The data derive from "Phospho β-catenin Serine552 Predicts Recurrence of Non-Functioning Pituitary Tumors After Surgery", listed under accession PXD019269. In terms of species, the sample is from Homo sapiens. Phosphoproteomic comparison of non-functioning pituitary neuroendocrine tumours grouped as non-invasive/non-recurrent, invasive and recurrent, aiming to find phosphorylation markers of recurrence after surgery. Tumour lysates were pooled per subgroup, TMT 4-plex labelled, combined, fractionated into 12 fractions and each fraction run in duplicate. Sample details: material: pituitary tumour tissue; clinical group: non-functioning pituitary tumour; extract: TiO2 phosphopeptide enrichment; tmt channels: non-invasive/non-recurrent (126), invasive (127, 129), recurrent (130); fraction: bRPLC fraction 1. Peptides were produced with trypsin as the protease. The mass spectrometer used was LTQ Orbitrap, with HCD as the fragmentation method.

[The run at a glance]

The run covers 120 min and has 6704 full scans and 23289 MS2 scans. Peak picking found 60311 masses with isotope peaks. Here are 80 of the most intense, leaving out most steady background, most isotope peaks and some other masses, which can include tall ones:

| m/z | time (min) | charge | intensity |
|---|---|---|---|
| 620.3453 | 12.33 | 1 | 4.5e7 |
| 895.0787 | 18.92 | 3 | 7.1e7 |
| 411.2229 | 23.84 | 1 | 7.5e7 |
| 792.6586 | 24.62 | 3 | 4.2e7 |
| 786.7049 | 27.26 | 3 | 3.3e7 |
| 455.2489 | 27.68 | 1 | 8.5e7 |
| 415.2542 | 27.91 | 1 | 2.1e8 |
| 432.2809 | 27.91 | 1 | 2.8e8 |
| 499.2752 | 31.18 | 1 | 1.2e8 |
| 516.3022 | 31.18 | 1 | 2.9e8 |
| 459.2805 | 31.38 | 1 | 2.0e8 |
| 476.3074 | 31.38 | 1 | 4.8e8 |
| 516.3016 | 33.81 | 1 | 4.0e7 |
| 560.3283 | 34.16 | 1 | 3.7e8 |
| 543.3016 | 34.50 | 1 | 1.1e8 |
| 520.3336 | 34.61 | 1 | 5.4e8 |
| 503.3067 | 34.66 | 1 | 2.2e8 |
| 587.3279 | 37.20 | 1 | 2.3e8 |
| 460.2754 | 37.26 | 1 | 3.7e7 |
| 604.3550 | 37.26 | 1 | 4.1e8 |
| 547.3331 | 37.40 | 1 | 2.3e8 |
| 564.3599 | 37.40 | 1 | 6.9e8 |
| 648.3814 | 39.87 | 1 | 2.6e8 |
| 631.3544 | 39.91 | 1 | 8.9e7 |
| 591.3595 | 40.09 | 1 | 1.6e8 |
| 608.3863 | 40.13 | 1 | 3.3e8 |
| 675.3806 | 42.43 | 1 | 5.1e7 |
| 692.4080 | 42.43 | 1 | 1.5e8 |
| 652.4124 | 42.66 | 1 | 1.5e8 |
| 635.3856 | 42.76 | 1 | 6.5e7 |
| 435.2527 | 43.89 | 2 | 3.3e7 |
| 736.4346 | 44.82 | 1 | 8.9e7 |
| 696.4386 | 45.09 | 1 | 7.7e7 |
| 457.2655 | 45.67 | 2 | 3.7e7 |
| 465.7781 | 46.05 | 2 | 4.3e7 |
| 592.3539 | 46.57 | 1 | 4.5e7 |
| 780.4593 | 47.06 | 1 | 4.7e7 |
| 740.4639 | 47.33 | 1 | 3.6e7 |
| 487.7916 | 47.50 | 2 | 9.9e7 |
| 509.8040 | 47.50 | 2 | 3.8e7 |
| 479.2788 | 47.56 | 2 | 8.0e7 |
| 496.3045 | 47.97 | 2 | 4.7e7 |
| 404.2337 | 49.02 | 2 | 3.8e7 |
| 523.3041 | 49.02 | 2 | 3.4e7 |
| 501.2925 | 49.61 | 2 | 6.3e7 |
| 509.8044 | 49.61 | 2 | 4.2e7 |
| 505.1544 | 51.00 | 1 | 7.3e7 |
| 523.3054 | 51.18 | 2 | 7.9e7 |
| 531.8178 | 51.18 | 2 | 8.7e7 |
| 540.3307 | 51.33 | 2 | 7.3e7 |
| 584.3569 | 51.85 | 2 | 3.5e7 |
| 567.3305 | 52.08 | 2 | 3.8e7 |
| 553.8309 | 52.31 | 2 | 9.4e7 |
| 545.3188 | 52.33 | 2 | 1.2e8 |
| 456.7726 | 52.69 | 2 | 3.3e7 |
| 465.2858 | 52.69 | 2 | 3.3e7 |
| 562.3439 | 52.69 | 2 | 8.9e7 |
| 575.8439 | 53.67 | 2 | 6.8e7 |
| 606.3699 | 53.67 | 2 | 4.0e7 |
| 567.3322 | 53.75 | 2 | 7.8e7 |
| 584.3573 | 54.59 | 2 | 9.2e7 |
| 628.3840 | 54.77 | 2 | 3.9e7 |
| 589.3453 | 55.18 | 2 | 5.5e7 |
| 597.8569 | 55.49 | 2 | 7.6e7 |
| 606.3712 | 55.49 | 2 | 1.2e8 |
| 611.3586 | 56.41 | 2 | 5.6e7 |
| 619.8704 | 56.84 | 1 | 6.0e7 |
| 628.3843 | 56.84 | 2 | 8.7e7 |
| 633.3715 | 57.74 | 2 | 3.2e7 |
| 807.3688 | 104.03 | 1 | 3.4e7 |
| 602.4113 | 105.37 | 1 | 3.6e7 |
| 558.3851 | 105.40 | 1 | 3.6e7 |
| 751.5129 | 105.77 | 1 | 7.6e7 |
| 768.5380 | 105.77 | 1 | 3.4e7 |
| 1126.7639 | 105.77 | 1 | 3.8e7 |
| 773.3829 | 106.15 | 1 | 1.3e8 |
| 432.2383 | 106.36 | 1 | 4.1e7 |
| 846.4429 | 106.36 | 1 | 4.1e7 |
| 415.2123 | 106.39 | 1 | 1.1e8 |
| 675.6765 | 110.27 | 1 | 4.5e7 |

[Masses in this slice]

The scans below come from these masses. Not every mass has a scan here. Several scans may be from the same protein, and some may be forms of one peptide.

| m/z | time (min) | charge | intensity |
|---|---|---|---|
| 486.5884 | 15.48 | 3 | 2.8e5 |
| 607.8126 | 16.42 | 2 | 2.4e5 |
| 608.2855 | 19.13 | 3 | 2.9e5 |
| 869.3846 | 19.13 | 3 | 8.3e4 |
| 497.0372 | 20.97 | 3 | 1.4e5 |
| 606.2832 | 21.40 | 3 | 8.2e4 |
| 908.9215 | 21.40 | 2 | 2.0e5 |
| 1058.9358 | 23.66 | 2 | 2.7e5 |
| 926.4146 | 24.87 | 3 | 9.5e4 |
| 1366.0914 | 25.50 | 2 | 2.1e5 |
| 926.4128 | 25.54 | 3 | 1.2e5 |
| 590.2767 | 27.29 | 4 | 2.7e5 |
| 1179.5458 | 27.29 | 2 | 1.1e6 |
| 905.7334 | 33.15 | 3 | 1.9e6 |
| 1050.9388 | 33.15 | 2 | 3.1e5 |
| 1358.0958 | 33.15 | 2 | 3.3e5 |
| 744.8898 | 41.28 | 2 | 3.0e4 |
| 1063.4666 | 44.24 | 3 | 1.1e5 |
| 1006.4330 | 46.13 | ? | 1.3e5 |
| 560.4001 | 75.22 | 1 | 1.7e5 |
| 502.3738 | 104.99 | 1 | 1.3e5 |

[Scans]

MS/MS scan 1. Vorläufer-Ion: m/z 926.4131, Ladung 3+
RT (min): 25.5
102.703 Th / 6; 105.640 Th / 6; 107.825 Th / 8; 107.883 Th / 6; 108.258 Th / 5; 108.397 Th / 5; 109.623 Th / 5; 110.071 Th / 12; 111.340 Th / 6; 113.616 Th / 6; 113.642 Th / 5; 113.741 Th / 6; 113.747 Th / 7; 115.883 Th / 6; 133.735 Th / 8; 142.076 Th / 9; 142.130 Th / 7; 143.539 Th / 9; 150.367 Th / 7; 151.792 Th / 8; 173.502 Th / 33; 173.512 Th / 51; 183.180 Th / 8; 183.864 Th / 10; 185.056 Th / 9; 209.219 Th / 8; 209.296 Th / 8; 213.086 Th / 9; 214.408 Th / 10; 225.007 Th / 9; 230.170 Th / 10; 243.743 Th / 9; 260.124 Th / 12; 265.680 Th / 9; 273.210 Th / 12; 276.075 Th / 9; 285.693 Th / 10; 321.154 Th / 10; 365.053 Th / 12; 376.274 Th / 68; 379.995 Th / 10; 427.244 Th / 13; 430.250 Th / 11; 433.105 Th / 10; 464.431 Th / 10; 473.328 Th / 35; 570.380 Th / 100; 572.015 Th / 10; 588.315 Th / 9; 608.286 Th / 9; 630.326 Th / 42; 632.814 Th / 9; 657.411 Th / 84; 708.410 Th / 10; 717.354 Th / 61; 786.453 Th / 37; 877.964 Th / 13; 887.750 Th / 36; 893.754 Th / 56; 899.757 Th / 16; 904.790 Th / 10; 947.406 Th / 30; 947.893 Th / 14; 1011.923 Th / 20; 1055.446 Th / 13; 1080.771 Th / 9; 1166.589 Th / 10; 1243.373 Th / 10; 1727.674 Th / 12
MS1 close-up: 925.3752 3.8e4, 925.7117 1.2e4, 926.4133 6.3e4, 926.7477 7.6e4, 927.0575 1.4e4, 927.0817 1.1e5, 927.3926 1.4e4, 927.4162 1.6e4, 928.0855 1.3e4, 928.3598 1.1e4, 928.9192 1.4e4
Annotated peaks:
y1+	376.274
y2+	473.328
y3+	570.380
y3++	285.693
y4+	657.411
y5+	786.453
b2+	430.250
b4+	630.326
b5+	717.354
b18-H3PO4++	947.406
b19-H3PO4++	1011.923
b20-H3PO4++	1055.446
a1+	273.210
prec-H3PO4+++	893.754
imm. H	110.071
cleaved tag	230.170
Leading candidate: [TMT6plex]-AEAESPGGASES[Phospho]DQDGGHESPPK[TMT6plex] 40%; [TMT6plex]-AEAESPGGAS[Phospho]ESDQDGGHESPPK[TMT6plex] 30%; [TMT6plex]-AEAES[Phospho]PGGASESDQDGGHESPPK[TMT6plex] 15%
The peaks do not settle the modification site.

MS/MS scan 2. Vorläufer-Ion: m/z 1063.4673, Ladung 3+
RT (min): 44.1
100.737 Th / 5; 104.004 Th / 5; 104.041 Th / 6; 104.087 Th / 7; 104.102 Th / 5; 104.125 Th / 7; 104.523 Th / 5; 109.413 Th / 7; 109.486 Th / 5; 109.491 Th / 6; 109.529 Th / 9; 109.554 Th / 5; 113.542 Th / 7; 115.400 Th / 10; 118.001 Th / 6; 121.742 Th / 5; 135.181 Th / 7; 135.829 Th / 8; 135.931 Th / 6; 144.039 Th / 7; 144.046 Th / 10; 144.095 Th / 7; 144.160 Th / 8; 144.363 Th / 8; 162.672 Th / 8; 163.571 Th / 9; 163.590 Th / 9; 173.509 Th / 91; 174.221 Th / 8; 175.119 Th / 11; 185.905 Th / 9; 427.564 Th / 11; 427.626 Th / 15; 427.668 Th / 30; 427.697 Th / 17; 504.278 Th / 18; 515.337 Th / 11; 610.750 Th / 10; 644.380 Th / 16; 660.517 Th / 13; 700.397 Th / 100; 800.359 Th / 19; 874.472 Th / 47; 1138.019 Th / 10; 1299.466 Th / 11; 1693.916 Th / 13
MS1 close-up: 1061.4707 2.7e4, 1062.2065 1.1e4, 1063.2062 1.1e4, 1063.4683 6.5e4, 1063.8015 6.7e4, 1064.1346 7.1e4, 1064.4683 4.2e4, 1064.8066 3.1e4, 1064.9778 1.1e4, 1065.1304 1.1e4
Annotated peaks:
y1+	175.119
y4+	504.278
y6+	700.397
b3+	515.337
b4+	644.380
b6+	874.472
y15-H3PO4++	800.359
Leading candidate: [TMT6plex]-TALETESQDSAEPSGSEEES[Phospho]DPVSLER 45%; [TMT6plex]-TALETESQDSAEPSGS[Phospho]EEESDPVSLER 20%; [TMT6plex]-TALETESQDSAEPS[Phospho]GSEEESDPVSLER 20%
The peaks do not settle the modification site.

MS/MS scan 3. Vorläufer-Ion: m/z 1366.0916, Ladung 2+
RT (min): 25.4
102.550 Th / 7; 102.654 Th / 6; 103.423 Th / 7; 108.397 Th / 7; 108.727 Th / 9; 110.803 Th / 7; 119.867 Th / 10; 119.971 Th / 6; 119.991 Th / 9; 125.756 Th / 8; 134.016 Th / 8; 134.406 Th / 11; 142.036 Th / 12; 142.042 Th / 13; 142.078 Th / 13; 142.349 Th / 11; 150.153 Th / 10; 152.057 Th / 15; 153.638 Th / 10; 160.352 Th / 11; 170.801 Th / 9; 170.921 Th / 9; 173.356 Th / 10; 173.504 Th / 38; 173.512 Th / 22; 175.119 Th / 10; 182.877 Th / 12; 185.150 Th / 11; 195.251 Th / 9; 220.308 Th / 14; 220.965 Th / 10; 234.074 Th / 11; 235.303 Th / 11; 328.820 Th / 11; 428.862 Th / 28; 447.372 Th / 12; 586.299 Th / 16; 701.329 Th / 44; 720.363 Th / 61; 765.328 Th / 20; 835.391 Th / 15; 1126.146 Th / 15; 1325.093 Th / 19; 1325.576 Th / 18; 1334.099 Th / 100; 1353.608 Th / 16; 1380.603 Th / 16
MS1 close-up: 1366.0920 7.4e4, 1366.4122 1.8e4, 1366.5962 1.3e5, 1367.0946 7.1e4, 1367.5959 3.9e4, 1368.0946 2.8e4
Annotated peaks:
y1+	175.119
y7+	720.363
y8+	835.391
y14+	1380.603
b5+	765.328
b4-CH4SO+	586.299
b5-CH4SO+	701.329
prec-CH4SO++	1334.099
Leading candidate: [TMT6plex]-GTM[Oxidation]DDISQEEGSSQGEDSVSGSQR 60%

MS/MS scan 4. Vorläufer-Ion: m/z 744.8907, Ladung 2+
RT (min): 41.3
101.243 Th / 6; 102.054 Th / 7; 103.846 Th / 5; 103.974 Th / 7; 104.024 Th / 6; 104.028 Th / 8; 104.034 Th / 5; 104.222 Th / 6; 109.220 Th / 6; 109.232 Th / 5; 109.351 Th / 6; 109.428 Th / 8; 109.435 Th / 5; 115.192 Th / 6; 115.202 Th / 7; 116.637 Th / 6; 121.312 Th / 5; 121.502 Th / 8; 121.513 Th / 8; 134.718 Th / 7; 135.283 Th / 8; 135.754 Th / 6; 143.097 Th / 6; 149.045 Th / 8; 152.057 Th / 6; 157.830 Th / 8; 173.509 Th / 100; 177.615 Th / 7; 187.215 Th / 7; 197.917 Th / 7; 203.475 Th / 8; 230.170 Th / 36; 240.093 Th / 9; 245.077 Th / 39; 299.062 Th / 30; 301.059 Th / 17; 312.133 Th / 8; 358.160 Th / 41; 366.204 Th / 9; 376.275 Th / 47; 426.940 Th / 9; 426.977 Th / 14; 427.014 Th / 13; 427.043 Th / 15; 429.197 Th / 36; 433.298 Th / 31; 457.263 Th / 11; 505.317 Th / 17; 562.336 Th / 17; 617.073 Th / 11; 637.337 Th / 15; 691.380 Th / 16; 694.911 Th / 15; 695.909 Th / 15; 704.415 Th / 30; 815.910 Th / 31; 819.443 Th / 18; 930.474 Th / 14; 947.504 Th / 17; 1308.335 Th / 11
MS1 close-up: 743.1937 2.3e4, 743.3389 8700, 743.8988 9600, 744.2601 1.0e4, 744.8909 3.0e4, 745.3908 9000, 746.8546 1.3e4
Annotated peaks:
y1+	376.275
y2+	433.298
y3+	562.336
b2+	245.077
b3+	358.160
b4+	429.197
a1+	102.054
cleaved tag	230.170
Leading candidate: EDIAVNGEVEGK[TMT6plex] 95%

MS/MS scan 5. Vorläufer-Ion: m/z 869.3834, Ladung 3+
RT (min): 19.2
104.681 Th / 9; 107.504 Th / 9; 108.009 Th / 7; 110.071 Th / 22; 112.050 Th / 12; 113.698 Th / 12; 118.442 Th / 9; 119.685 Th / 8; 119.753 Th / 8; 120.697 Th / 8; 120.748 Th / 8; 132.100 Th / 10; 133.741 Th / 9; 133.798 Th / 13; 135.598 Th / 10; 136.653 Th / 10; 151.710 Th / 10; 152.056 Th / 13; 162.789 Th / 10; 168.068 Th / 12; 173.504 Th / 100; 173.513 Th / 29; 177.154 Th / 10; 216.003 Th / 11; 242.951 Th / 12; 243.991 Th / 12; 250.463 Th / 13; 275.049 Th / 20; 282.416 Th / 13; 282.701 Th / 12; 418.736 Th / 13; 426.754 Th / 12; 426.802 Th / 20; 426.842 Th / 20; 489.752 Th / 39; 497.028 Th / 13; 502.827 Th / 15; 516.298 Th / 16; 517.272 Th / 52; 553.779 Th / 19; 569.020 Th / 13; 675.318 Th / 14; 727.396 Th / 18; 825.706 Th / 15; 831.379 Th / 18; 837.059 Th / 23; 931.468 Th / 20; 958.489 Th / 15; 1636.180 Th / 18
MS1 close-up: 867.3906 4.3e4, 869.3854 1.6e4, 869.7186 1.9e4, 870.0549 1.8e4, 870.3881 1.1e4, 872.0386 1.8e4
Annotated peaks:
y5+	517.272
b3+	516.298
b5+	727.396
b7++	489.752
b8++	553.779
b10++	675.318
imm. H	110.071
Leading candidate: [TMT6plex]-GQTPNHNQQDGDSGSLGS[Phospho]PSASR 70%; [TMT6plex]-GQTPNHNQQDGDS[Phospho]GSLGSPSASR 10%; [TMT6plex]-GQTPNHNQQDGDSGS[Phospho]LGSPSASR 10%
The peaks do not settle the modification site.

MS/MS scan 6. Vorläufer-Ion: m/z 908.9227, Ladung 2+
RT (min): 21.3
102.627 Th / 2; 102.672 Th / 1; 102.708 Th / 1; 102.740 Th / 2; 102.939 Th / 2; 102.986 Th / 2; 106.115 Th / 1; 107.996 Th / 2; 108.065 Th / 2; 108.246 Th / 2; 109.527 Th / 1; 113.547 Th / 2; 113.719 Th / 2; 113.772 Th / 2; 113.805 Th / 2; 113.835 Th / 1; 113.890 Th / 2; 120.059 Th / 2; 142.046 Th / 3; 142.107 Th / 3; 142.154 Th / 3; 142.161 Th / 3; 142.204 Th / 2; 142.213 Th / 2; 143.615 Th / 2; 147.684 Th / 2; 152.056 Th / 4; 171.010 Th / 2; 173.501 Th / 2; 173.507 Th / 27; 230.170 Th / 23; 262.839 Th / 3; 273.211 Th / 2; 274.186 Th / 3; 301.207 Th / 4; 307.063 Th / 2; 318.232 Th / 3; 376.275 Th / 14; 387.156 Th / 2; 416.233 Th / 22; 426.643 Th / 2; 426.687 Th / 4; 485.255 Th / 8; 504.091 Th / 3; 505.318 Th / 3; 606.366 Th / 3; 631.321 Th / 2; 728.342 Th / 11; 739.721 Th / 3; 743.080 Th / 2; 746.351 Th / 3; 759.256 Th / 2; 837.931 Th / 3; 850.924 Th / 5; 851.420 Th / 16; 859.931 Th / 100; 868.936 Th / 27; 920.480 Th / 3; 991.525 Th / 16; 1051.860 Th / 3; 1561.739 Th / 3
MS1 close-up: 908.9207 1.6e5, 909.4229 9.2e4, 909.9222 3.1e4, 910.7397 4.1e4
Annotated peaks:
y1+	376.275
y2+	505.318
y3+	606.366
y6+	920.480
y7+	991.525
b1+	301.207
b2+	416.233
b3-H3PO4+	485.255
b5-H3PO4+	728.342
a1+	273.211
prec-H3PO4++	859.931
cleaved tag	230.170
Leading candidate: [TMT6plex]-ADS[Phospho]QDAGQETEK[TMT6plex] 99%

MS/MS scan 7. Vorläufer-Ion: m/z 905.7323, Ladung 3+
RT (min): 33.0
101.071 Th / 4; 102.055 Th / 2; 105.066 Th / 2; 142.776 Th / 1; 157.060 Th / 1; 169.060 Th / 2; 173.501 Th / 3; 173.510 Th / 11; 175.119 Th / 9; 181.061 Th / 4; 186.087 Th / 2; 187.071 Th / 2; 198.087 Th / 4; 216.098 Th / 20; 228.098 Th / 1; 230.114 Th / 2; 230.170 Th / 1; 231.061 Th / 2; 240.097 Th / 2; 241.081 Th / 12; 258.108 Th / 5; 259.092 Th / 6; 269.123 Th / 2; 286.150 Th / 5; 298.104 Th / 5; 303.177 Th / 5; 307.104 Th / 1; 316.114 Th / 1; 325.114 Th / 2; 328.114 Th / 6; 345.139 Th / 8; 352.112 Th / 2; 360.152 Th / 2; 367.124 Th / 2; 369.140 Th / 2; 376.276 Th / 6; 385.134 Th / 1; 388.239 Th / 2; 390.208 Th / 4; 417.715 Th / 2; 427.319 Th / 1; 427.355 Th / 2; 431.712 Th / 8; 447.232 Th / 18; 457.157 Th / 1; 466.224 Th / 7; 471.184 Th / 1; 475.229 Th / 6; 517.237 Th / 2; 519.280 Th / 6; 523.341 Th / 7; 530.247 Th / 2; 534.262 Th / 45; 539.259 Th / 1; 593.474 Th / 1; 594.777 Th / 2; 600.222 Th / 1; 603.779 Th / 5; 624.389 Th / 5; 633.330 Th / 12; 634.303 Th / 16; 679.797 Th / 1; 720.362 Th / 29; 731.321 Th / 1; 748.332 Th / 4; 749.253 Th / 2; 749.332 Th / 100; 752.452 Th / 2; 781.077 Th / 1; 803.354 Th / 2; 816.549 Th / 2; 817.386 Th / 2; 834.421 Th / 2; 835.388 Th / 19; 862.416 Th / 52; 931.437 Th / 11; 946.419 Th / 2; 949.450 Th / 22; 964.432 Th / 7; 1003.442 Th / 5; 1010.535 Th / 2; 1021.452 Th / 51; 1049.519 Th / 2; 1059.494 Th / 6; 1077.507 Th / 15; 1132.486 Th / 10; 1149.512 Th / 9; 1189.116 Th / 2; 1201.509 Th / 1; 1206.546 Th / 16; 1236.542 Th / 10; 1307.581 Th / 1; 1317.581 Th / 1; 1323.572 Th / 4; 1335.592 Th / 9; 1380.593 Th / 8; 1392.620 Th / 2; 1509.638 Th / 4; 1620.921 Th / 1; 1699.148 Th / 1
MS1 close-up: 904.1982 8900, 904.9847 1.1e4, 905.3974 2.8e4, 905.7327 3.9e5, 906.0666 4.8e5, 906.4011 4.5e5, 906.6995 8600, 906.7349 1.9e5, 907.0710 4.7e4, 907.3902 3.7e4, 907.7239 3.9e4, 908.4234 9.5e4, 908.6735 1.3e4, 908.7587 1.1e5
Annotated peaks:
y1+	175.119
y2+	303.177
y3+	390.208
y4+	447.232
y5+	534.262
y6+	633.330
y7+	720.362
y8+	835.388
y9+	964.432
y10+	1021.452
y11+	1149.512
y12+	1236.542
y13+	1323.572
y14+	1380.593
y15+	1509.638
b2+	388.239
b3+	519.280
b4+	634.303
b5+	749.332
b6+	862.416
b7+	949.450
b8+	1077.507
b9+	1206.546
b10+	1335.592
b11+	1392.620
y2-NH3+	286.150
y5-NH3+	517.237
y8-H2O+	817.386
y9-H2O+	946.419
y10-H2O+	1003.442
y11-NH3+	1132.486
b5-H2O+	731.321
b7-H2O+	931.437
b8-H2O+	1059.494
b10-H2O+	1317.581
a6+	834.421
a8+	1049.519
int EG-H2O	169.060
int QG	186.087
int EG	187.071
int SQ-H2O	198.087
int SQ	216.098
int QE-CO	230.114
int DD	231.061
int QE-H2O	240.097
int EE-H2O	241.081
int QE	258.108
int EE	259.092
int EEG-H2O	298.104
int EEG	316.114
int SQE	345.139
int GSSQ	360.152
imm. Q	101.071
imm. E	102.055
cleaved tag	230.170
Leading candidate: [TMT6plex]-GTMDDISQEEGSSQGEDSVSGSQR 99%

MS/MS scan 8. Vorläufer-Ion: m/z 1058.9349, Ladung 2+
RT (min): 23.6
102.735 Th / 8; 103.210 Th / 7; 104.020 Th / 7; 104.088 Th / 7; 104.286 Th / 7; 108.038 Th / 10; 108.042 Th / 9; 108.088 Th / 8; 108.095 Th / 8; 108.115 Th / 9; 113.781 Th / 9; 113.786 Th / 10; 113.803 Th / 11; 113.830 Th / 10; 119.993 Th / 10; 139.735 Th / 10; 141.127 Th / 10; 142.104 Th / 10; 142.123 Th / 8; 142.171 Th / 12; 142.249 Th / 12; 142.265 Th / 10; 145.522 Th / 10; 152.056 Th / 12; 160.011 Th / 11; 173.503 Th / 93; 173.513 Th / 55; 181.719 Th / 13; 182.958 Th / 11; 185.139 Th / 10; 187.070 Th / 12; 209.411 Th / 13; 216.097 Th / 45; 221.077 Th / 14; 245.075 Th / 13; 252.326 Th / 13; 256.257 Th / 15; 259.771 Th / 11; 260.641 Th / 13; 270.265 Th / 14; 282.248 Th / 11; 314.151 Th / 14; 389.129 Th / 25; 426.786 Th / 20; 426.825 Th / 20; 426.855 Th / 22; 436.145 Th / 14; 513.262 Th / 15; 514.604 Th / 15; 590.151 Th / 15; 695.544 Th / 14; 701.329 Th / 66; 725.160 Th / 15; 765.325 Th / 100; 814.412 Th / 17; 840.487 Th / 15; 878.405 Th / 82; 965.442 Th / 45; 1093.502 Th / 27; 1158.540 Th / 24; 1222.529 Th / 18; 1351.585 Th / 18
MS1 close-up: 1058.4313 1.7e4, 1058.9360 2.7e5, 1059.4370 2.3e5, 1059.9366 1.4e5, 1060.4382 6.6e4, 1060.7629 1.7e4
Annotated peaks:
y2+	221.077
b5+	765.325
b6+	878.405
b7+	965.442
b8+	1093.502
b9+	1222.529
b10+	1351.585
y4-H2O+	389.129
b5-CH4SO+	701.329
b6-CH4SO+	814.412
b9-CH4SO+	1158.540
Leading candidate: [TMT6plex]-GTM[Oxidation]DDISQEEGSSQGEDS 80%

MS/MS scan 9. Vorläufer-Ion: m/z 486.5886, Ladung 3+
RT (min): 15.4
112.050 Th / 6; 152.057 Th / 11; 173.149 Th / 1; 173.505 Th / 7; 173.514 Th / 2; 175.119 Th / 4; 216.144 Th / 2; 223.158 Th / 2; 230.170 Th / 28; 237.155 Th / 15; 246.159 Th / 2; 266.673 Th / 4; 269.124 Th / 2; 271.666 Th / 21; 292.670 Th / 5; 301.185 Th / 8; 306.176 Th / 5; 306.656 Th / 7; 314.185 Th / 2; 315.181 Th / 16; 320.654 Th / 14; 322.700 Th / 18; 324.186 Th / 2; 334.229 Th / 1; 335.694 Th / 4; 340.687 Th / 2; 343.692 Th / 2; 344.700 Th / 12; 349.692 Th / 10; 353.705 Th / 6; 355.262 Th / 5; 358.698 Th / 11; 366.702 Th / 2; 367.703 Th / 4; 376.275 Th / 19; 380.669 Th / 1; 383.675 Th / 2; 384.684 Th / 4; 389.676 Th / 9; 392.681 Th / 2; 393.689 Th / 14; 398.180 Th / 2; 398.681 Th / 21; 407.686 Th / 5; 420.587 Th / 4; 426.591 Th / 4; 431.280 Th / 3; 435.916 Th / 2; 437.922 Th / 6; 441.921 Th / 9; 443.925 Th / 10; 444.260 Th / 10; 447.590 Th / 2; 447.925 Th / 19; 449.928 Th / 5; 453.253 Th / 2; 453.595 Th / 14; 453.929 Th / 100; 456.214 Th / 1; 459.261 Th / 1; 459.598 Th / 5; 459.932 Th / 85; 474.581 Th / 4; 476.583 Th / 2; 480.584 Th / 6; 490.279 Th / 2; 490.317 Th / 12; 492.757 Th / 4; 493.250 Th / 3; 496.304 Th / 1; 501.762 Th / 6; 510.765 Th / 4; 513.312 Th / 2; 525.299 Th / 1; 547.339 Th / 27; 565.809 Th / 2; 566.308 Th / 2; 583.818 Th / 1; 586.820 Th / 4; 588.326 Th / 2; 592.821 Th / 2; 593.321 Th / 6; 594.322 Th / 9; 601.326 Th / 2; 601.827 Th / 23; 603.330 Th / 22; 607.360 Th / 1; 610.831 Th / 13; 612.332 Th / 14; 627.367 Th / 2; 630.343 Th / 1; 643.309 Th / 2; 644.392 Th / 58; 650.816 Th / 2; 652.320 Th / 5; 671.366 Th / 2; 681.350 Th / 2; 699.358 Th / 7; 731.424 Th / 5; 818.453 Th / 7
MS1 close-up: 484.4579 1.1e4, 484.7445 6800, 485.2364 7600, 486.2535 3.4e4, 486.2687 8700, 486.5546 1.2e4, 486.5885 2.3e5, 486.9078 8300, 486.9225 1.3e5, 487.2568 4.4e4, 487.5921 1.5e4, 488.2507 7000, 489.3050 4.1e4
Annotated peaks:
y1+	376.275
y2+	490.317
y3+	547.339
y4+	644.392
y4++	322.700
y5+	731.424
y6+	818.453
b2++	237.155
b3++	320.654
b5++	407.686
b6++	456.214
y4-NH3+	627.367
y4-NH3++	314.185
b3-H3PO4++	271.666
b4-H3PO4++	315.181
b5-H3PO4++	358.698
b5-H2O++	398.681
b8-H3PO4++	492.757
prec-H3PO4+++	453.929
prec-H2O+++	480.584
int PGN	269.124
cleaved tag	230.170
Leading candidate: [TMT6plex]-SRS[Phospho]SSPGNK[TMT6plex] 80%; [TMT6plex]-S[Phospho]RSSSPGNK[TMT6plex] 15%
The peaks do not settle the modification site.

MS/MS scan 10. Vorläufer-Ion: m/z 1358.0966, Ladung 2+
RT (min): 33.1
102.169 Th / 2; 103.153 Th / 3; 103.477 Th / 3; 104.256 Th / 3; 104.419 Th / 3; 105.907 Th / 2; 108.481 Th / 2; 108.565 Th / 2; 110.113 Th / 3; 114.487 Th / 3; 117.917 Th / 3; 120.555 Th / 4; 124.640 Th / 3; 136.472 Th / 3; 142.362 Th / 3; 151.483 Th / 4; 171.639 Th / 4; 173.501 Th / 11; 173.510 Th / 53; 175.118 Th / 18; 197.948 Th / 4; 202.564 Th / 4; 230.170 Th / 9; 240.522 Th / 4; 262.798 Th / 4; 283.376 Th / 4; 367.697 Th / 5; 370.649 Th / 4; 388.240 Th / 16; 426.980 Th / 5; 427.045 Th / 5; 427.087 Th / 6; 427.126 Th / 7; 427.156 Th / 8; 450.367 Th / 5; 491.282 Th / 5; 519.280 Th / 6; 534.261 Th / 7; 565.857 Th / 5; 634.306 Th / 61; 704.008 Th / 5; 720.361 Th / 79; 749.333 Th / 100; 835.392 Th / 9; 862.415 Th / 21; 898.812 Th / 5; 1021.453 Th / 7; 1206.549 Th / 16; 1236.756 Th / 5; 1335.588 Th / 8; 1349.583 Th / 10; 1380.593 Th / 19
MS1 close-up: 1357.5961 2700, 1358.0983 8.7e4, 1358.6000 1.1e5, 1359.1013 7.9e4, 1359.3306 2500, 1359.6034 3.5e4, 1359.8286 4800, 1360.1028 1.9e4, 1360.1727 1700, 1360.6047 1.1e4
Same neutral mass as scan 7, at another charge and at about the same time. The peaks in common include that scan's b9+, b10+, y1+, y5+, y7+, y8+, y10+ and y14+.
Annotated peaks:
y1+	175.118
y5+	534.261
y7+	720.361
y8+	835.392
y10+	1021.453
y14+	1380.593
b2+	388.240
b3+	519.280
b4+	634.306
b5+	749.333
b6+	862.415
b9+	1206.549
b10+	1335.588
a3+	491.282
prec-NH3++	1349.583
cleaved tag	230.170
Leading candidate: [TMT6plex]-GTMDDISQEEGSSQGEDSVSGSQR 99%

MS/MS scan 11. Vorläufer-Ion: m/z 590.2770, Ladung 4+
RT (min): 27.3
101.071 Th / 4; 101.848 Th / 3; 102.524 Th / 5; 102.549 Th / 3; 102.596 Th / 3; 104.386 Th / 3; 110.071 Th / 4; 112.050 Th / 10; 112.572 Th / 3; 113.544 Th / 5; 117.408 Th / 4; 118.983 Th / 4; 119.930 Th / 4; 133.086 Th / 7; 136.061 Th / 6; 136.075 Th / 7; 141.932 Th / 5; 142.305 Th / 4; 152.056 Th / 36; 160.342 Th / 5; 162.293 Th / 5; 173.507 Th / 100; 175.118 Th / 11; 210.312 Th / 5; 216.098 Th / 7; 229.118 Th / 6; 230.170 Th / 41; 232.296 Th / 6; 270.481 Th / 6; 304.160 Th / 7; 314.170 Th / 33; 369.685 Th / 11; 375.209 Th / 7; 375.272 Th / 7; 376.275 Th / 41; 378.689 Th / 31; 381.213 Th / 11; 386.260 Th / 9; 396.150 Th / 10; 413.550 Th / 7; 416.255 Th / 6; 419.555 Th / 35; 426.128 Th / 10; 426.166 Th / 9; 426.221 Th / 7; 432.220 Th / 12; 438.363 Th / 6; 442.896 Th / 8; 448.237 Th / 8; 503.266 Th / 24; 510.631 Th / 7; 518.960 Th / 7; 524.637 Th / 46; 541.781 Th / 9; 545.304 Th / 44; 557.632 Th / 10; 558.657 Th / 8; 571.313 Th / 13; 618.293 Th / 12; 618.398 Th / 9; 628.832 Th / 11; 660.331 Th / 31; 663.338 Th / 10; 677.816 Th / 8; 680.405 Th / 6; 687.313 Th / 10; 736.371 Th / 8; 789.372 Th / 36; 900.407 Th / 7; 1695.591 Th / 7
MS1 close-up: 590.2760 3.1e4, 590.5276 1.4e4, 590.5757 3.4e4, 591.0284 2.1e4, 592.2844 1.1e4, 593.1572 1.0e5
Annotated peaks:
y1+	175.118
y2+	304.160
y3+	432.220
y4+	545.304
y5+	660.331
y6+	789.372
b3+	503.266
b4+	618.293
b8++	677.816
y7-NH3+	900.407
b5-H3PO4+	687.313
b7-H3PO4++	571.313
b8-H3PO4++	628.832
b10-H3PO4++	736.371
imm. Q	101.071
cleaved tag	230.170
Leading candidate: [TMT6plex]-GTDDS[Phospho]PK[TMT6plex]DSQEDLQER 99%

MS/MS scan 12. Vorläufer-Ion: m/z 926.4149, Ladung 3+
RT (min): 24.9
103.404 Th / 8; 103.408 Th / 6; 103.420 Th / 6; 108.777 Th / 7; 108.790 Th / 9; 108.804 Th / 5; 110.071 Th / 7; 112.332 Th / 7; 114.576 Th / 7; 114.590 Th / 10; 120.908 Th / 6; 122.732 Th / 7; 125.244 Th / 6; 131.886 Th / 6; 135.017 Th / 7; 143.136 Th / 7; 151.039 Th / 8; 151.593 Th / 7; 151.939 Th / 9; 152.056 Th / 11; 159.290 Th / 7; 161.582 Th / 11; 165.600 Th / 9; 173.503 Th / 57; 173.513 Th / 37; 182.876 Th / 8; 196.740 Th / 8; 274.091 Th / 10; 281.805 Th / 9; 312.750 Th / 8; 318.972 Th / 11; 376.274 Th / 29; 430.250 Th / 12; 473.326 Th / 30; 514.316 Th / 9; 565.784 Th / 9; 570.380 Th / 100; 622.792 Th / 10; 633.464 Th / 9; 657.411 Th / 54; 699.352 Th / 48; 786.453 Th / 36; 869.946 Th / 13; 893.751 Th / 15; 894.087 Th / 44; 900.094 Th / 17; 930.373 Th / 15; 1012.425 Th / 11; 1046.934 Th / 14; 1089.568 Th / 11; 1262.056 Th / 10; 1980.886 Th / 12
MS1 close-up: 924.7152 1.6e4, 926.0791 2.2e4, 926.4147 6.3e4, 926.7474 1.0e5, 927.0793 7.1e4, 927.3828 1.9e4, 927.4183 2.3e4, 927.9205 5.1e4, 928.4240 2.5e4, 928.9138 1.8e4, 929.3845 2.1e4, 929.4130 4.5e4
Annotated peaks:
y1+	376.274
y2+	473.326
y3+	570.380
y4+	657.411
y5+	786.453
y18+	1980.886
b2+	430.250
b5-H3PO4+	699.352
prec-H3PO4+++	893.751
imm. H	110.071
prec-H3PO4+++ isotope	894.087
Leading candidate: [TMT6plex]-AEAES[Phospho]PGGASESDQDGGHESPPK[TMT6plex] 90%

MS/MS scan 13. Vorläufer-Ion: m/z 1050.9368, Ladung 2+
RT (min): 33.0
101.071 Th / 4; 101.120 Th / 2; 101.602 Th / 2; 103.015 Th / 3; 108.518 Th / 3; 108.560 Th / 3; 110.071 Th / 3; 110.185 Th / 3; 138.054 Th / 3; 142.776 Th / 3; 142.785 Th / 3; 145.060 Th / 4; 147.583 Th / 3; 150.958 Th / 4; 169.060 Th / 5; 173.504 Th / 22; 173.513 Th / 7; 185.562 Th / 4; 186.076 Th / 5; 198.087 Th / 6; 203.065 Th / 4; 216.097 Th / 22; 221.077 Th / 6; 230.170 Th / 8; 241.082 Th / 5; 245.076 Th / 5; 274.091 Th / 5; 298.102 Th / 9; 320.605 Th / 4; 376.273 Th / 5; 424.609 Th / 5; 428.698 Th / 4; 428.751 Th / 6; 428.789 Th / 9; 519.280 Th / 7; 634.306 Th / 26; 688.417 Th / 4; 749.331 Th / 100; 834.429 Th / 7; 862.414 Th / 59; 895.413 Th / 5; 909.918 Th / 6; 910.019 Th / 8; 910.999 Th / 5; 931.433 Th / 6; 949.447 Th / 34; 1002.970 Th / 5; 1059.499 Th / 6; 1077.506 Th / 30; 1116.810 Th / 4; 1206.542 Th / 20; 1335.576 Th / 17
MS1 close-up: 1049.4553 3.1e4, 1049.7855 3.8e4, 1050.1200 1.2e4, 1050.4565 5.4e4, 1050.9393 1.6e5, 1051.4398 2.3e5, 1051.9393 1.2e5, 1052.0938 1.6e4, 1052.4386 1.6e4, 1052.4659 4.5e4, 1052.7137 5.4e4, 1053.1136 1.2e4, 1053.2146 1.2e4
Compared with scan 7, the neutral mass is about 614.32 Da lighter. The two peak together, so the shorter may have broken off the longer in the ion source. The peaks in common include that scan's b3+, b4+, b5+, b6+, b7+, b8+, b9+ and b10+. Shifted by that mass: scan 7's y8+ to 221.077 (y2+ here).
Annotated peaks:
y2+	221.077
b3+	519.280
b4+	634.306
b5+	749.331
b6+	862.414
b7+	949.447
b8+	1077.506
b9+	1206.542
b10+	1335.576
y2-H2O+	203.065
b7-H2O+	931.433
b8-H2O+	1059.499
int GS	145.060
int SQ-H2O	198.087
int SQ	216.097
int ED	245.076
imm. Q	101.071
cleaved tag	230.170
Leading candidate: [TMT6plex]-GTMDDISQEEGSSQGEDS 99%

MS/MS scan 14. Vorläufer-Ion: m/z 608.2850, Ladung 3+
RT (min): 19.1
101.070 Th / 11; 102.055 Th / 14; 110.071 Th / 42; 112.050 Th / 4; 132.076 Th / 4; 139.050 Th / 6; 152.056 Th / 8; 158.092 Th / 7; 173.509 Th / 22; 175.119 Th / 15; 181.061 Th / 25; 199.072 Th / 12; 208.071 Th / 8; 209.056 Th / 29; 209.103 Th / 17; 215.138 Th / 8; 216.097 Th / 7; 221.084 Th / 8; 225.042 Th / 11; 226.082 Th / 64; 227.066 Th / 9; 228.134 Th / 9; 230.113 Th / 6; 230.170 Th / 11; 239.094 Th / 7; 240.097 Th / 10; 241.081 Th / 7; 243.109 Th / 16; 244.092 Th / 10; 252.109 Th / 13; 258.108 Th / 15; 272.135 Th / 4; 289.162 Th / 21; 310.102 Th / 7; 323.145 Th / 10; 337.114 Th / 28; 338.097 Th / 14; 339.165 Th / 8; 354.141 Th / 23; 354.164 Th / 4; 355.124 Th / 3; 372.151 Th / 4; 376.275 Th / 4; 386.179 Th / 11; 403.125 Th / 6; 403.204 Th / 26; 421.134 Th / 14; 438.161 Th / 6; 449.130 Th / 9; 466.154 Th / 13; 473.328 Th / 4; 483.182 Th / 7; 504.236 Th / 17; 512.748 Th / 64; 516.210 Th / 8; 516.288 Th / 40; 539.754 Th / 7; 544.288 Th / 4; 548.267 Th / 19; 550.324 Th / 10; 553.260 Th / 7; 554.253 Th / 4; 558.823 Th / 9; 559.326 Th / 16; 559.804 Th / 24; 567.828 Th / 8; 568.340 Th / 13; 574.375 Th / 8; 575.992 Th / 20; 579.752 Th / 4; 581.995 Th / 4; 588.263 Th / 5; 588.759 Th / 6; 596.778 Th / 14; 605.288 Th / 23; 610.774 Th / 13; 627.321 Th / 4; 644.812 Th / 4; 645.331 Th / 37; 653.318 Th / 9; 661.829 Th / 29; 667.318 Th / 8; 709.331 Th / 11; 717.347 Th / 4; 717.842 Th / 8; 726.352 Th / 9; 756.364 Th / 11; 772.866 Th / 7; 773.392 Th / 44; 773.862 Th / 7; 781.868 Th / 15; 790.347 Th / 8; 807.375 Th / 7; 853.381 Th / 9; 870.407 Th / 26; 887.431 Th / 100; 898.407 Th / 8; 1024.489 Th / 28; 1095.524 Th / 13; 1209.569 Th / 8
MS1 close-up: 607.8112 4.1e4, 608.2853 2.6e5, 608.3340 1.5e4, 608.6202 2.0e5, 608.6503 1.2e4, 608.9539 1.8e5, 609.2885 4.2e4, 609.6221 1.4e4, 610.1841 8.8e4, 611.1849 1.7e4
Annotated peaks: no ion series assigned
Leading candidate: none found

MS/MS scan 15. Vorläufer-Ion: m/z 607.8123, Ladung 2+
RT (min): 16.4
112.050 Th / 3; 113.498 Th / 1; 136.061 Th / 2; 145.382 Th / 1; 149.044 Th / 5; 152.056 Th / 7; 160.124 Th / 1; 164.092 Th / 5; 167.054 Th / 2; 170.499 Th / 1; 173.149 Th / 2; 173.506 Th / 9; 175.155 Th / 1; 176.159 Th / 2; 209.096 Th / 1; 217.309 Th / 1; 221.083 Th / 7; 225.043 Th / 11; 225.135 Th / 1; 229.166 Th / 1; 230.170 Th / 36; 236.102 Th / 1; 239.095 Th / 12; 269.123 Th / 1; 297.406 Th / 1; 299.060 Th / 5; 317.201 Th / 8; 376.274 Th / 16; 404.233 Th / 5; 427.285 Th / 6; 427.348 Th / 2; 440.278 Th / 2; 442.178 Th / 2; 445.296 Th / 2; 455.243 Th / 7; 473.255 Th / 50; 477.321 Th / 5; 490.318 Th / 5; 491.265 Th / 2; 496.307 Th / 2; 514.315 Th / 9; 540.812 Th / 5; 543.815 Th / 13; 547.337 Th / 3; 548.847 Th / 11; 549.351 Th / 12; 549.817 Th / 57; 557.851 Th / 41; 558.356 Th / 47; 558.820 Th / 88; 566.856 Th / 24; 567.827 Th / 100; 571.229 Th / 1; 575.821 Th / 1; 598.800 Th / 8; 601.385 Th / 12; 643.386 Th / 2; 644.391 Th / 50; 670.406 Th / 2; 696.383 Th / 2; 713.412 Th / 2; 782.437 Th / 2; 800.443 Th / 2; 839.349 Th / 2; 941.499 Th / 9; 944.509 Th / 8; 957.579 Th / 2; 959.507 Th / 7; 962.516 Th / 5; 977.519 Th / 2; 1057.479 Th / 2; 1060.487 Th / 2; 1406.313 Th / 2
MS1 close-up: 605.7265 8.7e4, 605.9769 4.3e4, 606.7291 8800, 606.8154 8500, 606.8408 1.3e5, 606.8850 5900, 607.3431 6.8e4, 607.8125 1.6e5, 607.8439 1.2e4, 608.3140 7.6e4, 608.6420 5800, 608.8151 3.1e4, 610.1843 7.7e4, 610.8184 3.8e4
Annotated peaks:
y1+	376.274
y2+	490.318
y3+	547.337
y4+	644.391
b1+	317.201
b2+	404.233
b3+	571.229
b6+	839.349
y5-H3PO4+	713.412
y6-H3PO4+	800.443
b3-H3PO4+	473.255
prec-H3PO4++	558.820
prec-H2O++	598.800
int PGN	269.123
cleaved tag	230.170
Leading candidate: [TMT6plex]-SSS[Phospho]PGNK[TMT6plex] 99%

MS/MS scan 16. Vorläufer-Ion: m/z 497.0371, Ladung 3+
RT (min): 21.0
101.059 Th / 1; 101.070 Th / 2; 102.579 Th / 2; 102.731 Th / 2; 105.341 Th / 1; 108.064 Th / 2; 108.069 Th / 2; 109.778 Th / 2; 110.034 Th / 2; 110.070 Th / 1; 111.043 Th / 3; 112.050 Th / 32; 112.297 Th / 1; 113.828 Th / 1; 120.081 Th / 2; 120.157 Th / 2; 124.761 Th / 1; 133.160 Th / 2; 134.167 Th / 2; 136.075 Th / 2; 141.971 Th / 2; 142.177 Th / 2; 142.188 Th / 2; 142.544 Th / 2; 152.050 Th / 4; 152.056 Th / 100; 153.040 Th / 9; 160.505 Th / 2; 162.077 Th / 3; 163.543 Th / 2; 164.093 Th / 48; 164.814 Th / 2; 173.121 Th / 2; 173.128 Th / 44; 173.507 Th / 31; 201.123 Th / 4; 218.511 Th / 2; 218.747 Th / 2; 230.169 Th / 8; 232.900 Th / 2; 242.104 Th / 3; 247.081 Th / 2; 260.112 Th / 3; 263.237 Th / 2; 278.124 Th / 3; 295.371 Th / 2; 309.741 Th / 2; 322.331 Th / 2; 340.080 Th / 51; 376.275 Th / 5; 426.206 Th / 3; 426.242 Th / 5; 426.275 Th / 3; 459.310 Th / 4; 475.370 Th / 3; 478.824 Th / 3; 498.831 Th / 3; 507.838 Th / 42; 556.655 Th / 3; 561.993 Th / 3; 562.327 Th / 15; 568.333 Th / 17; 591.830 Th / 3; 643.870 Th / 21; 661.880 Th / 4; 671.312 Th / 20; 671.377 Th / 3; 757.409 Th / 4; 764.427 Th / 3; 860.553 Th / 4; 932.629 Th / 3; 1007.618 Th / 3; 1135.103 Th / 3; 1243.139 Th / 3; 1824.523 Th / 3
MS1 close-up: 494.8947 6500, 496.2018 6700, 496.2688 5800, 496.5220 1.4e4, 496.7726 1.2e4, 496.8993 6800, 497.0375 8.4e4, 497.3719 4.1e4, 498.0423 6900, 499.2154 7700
Annotated peaks: no ion series assigned
Leading candidate: none found

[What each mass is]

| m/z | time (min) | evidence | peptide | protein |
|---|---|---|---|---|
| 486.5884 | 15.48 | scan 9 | [TMT6plex]-SRS[Phospho]SSPGNK[TMT6plex] (site uncertain) | DDX46 |
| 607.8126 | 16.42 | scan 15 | [TMT6plex]-SSS[Phospho]PGNK[TMT6plex] | DDX46 |
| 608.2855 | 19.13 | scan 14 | unknown | - |
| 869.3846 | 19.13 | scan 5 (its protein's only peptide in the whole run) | [TMT6plex]-GQTPNHNQQDGDSGSLGS[Phospho]PSASR (site uncertain) | SMPD3 (rests on one peptide) |
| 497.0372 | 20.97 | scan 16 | unknown | - |
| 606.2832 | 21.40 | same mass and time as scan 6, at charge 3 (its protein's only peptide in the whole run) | [TMT6plex]-ADS[Phospho]QDAGQETEK[TMT6plex] | AKAP12 (rests on one peptide) |
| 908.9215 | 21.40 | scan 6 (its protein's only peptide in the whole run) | [TMT6plex]-ADS[Phospho]QDAGQETEK[TMT6plex] | AKAP12 (rests on one peptide) |
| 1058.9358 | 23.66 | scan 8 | [TMT6plex]-GTM[Oxidation]DDISQEEGSSQGEDS (uncertain) | SMC1A, if the peptide is right |
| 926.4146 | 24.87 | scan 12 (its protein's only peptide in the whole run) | [TMT6plex]-AEAES[Phospho]PGGASESDQDGGHESPPK[TMT6plex] | PNMA8A (rests on one peptide) |
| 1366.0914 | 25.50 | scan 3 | [TMT6plex]-GTM[Oxidation]DDISQEEGSSQGEDSVSGSQR (uncertain) | SMC1A, if the peptide is right |
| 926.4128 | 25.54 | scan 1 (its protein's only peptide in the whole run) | [TMT6plex]-AEAESPGGASES[Phospho]DQDGGHESPPK[TMT6plex] (site uncertain) | PNMA8A (rests on one peptide) |
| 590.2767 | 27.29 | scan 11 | [TMT6plex]-GTDDS[Phospho]PK[TMT6plex]DSQEDLQER | TCEAL3 (or a close relative) |
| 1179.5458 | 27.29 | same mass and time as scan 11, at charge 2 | [TMT6plex]-GTDDS[Phospho]PK[TMT6plex]DSQEDLQER | TCEAL3 (or a close relative) |
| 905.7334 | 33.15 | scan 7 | [TMT6plex]-GTMDDISQEEGSSQGEDSVSGSQR | SMC1A |
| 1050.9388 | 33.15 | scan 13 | [TMT6plex]-GTMDDISQEEGSSQGEDS | SMC1A |
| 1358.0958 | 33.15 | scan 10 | [TMT6plex]-GTMDDISQEEGSSQGEDSVSGSQR | SMC1A |
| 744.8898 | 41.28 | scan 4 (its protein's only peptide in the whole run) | EDIAVNGEVEGK[TMT6plex] | NEFM (rests on one peptide) |
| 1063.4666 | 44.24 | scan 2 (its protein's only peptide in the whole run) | [TMT6plex]-TALETESQDSAEPSGSEEES[Phospho]DPVSLER (site uncertain) | NES (rests on one peptide) |
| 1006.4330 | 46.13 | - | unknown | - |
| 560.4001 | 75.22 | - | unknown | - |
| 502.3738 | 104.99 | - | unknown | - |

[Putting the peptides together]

- Scans 7, 10 and 13: 2 peptides of Structural maintenance of chromosomes protein 1A (SMC1A, Q14683). These scans cover residues 945-968 of its 1233 residues. Scans 3 and 8 may belong here too.
- Scans 9 and 15: 2 peptides of Probable ATP-dependent RNA helicase DDX46 (DDX46, Q7L014). These scans cover residues 102-110 of its 1031 residues.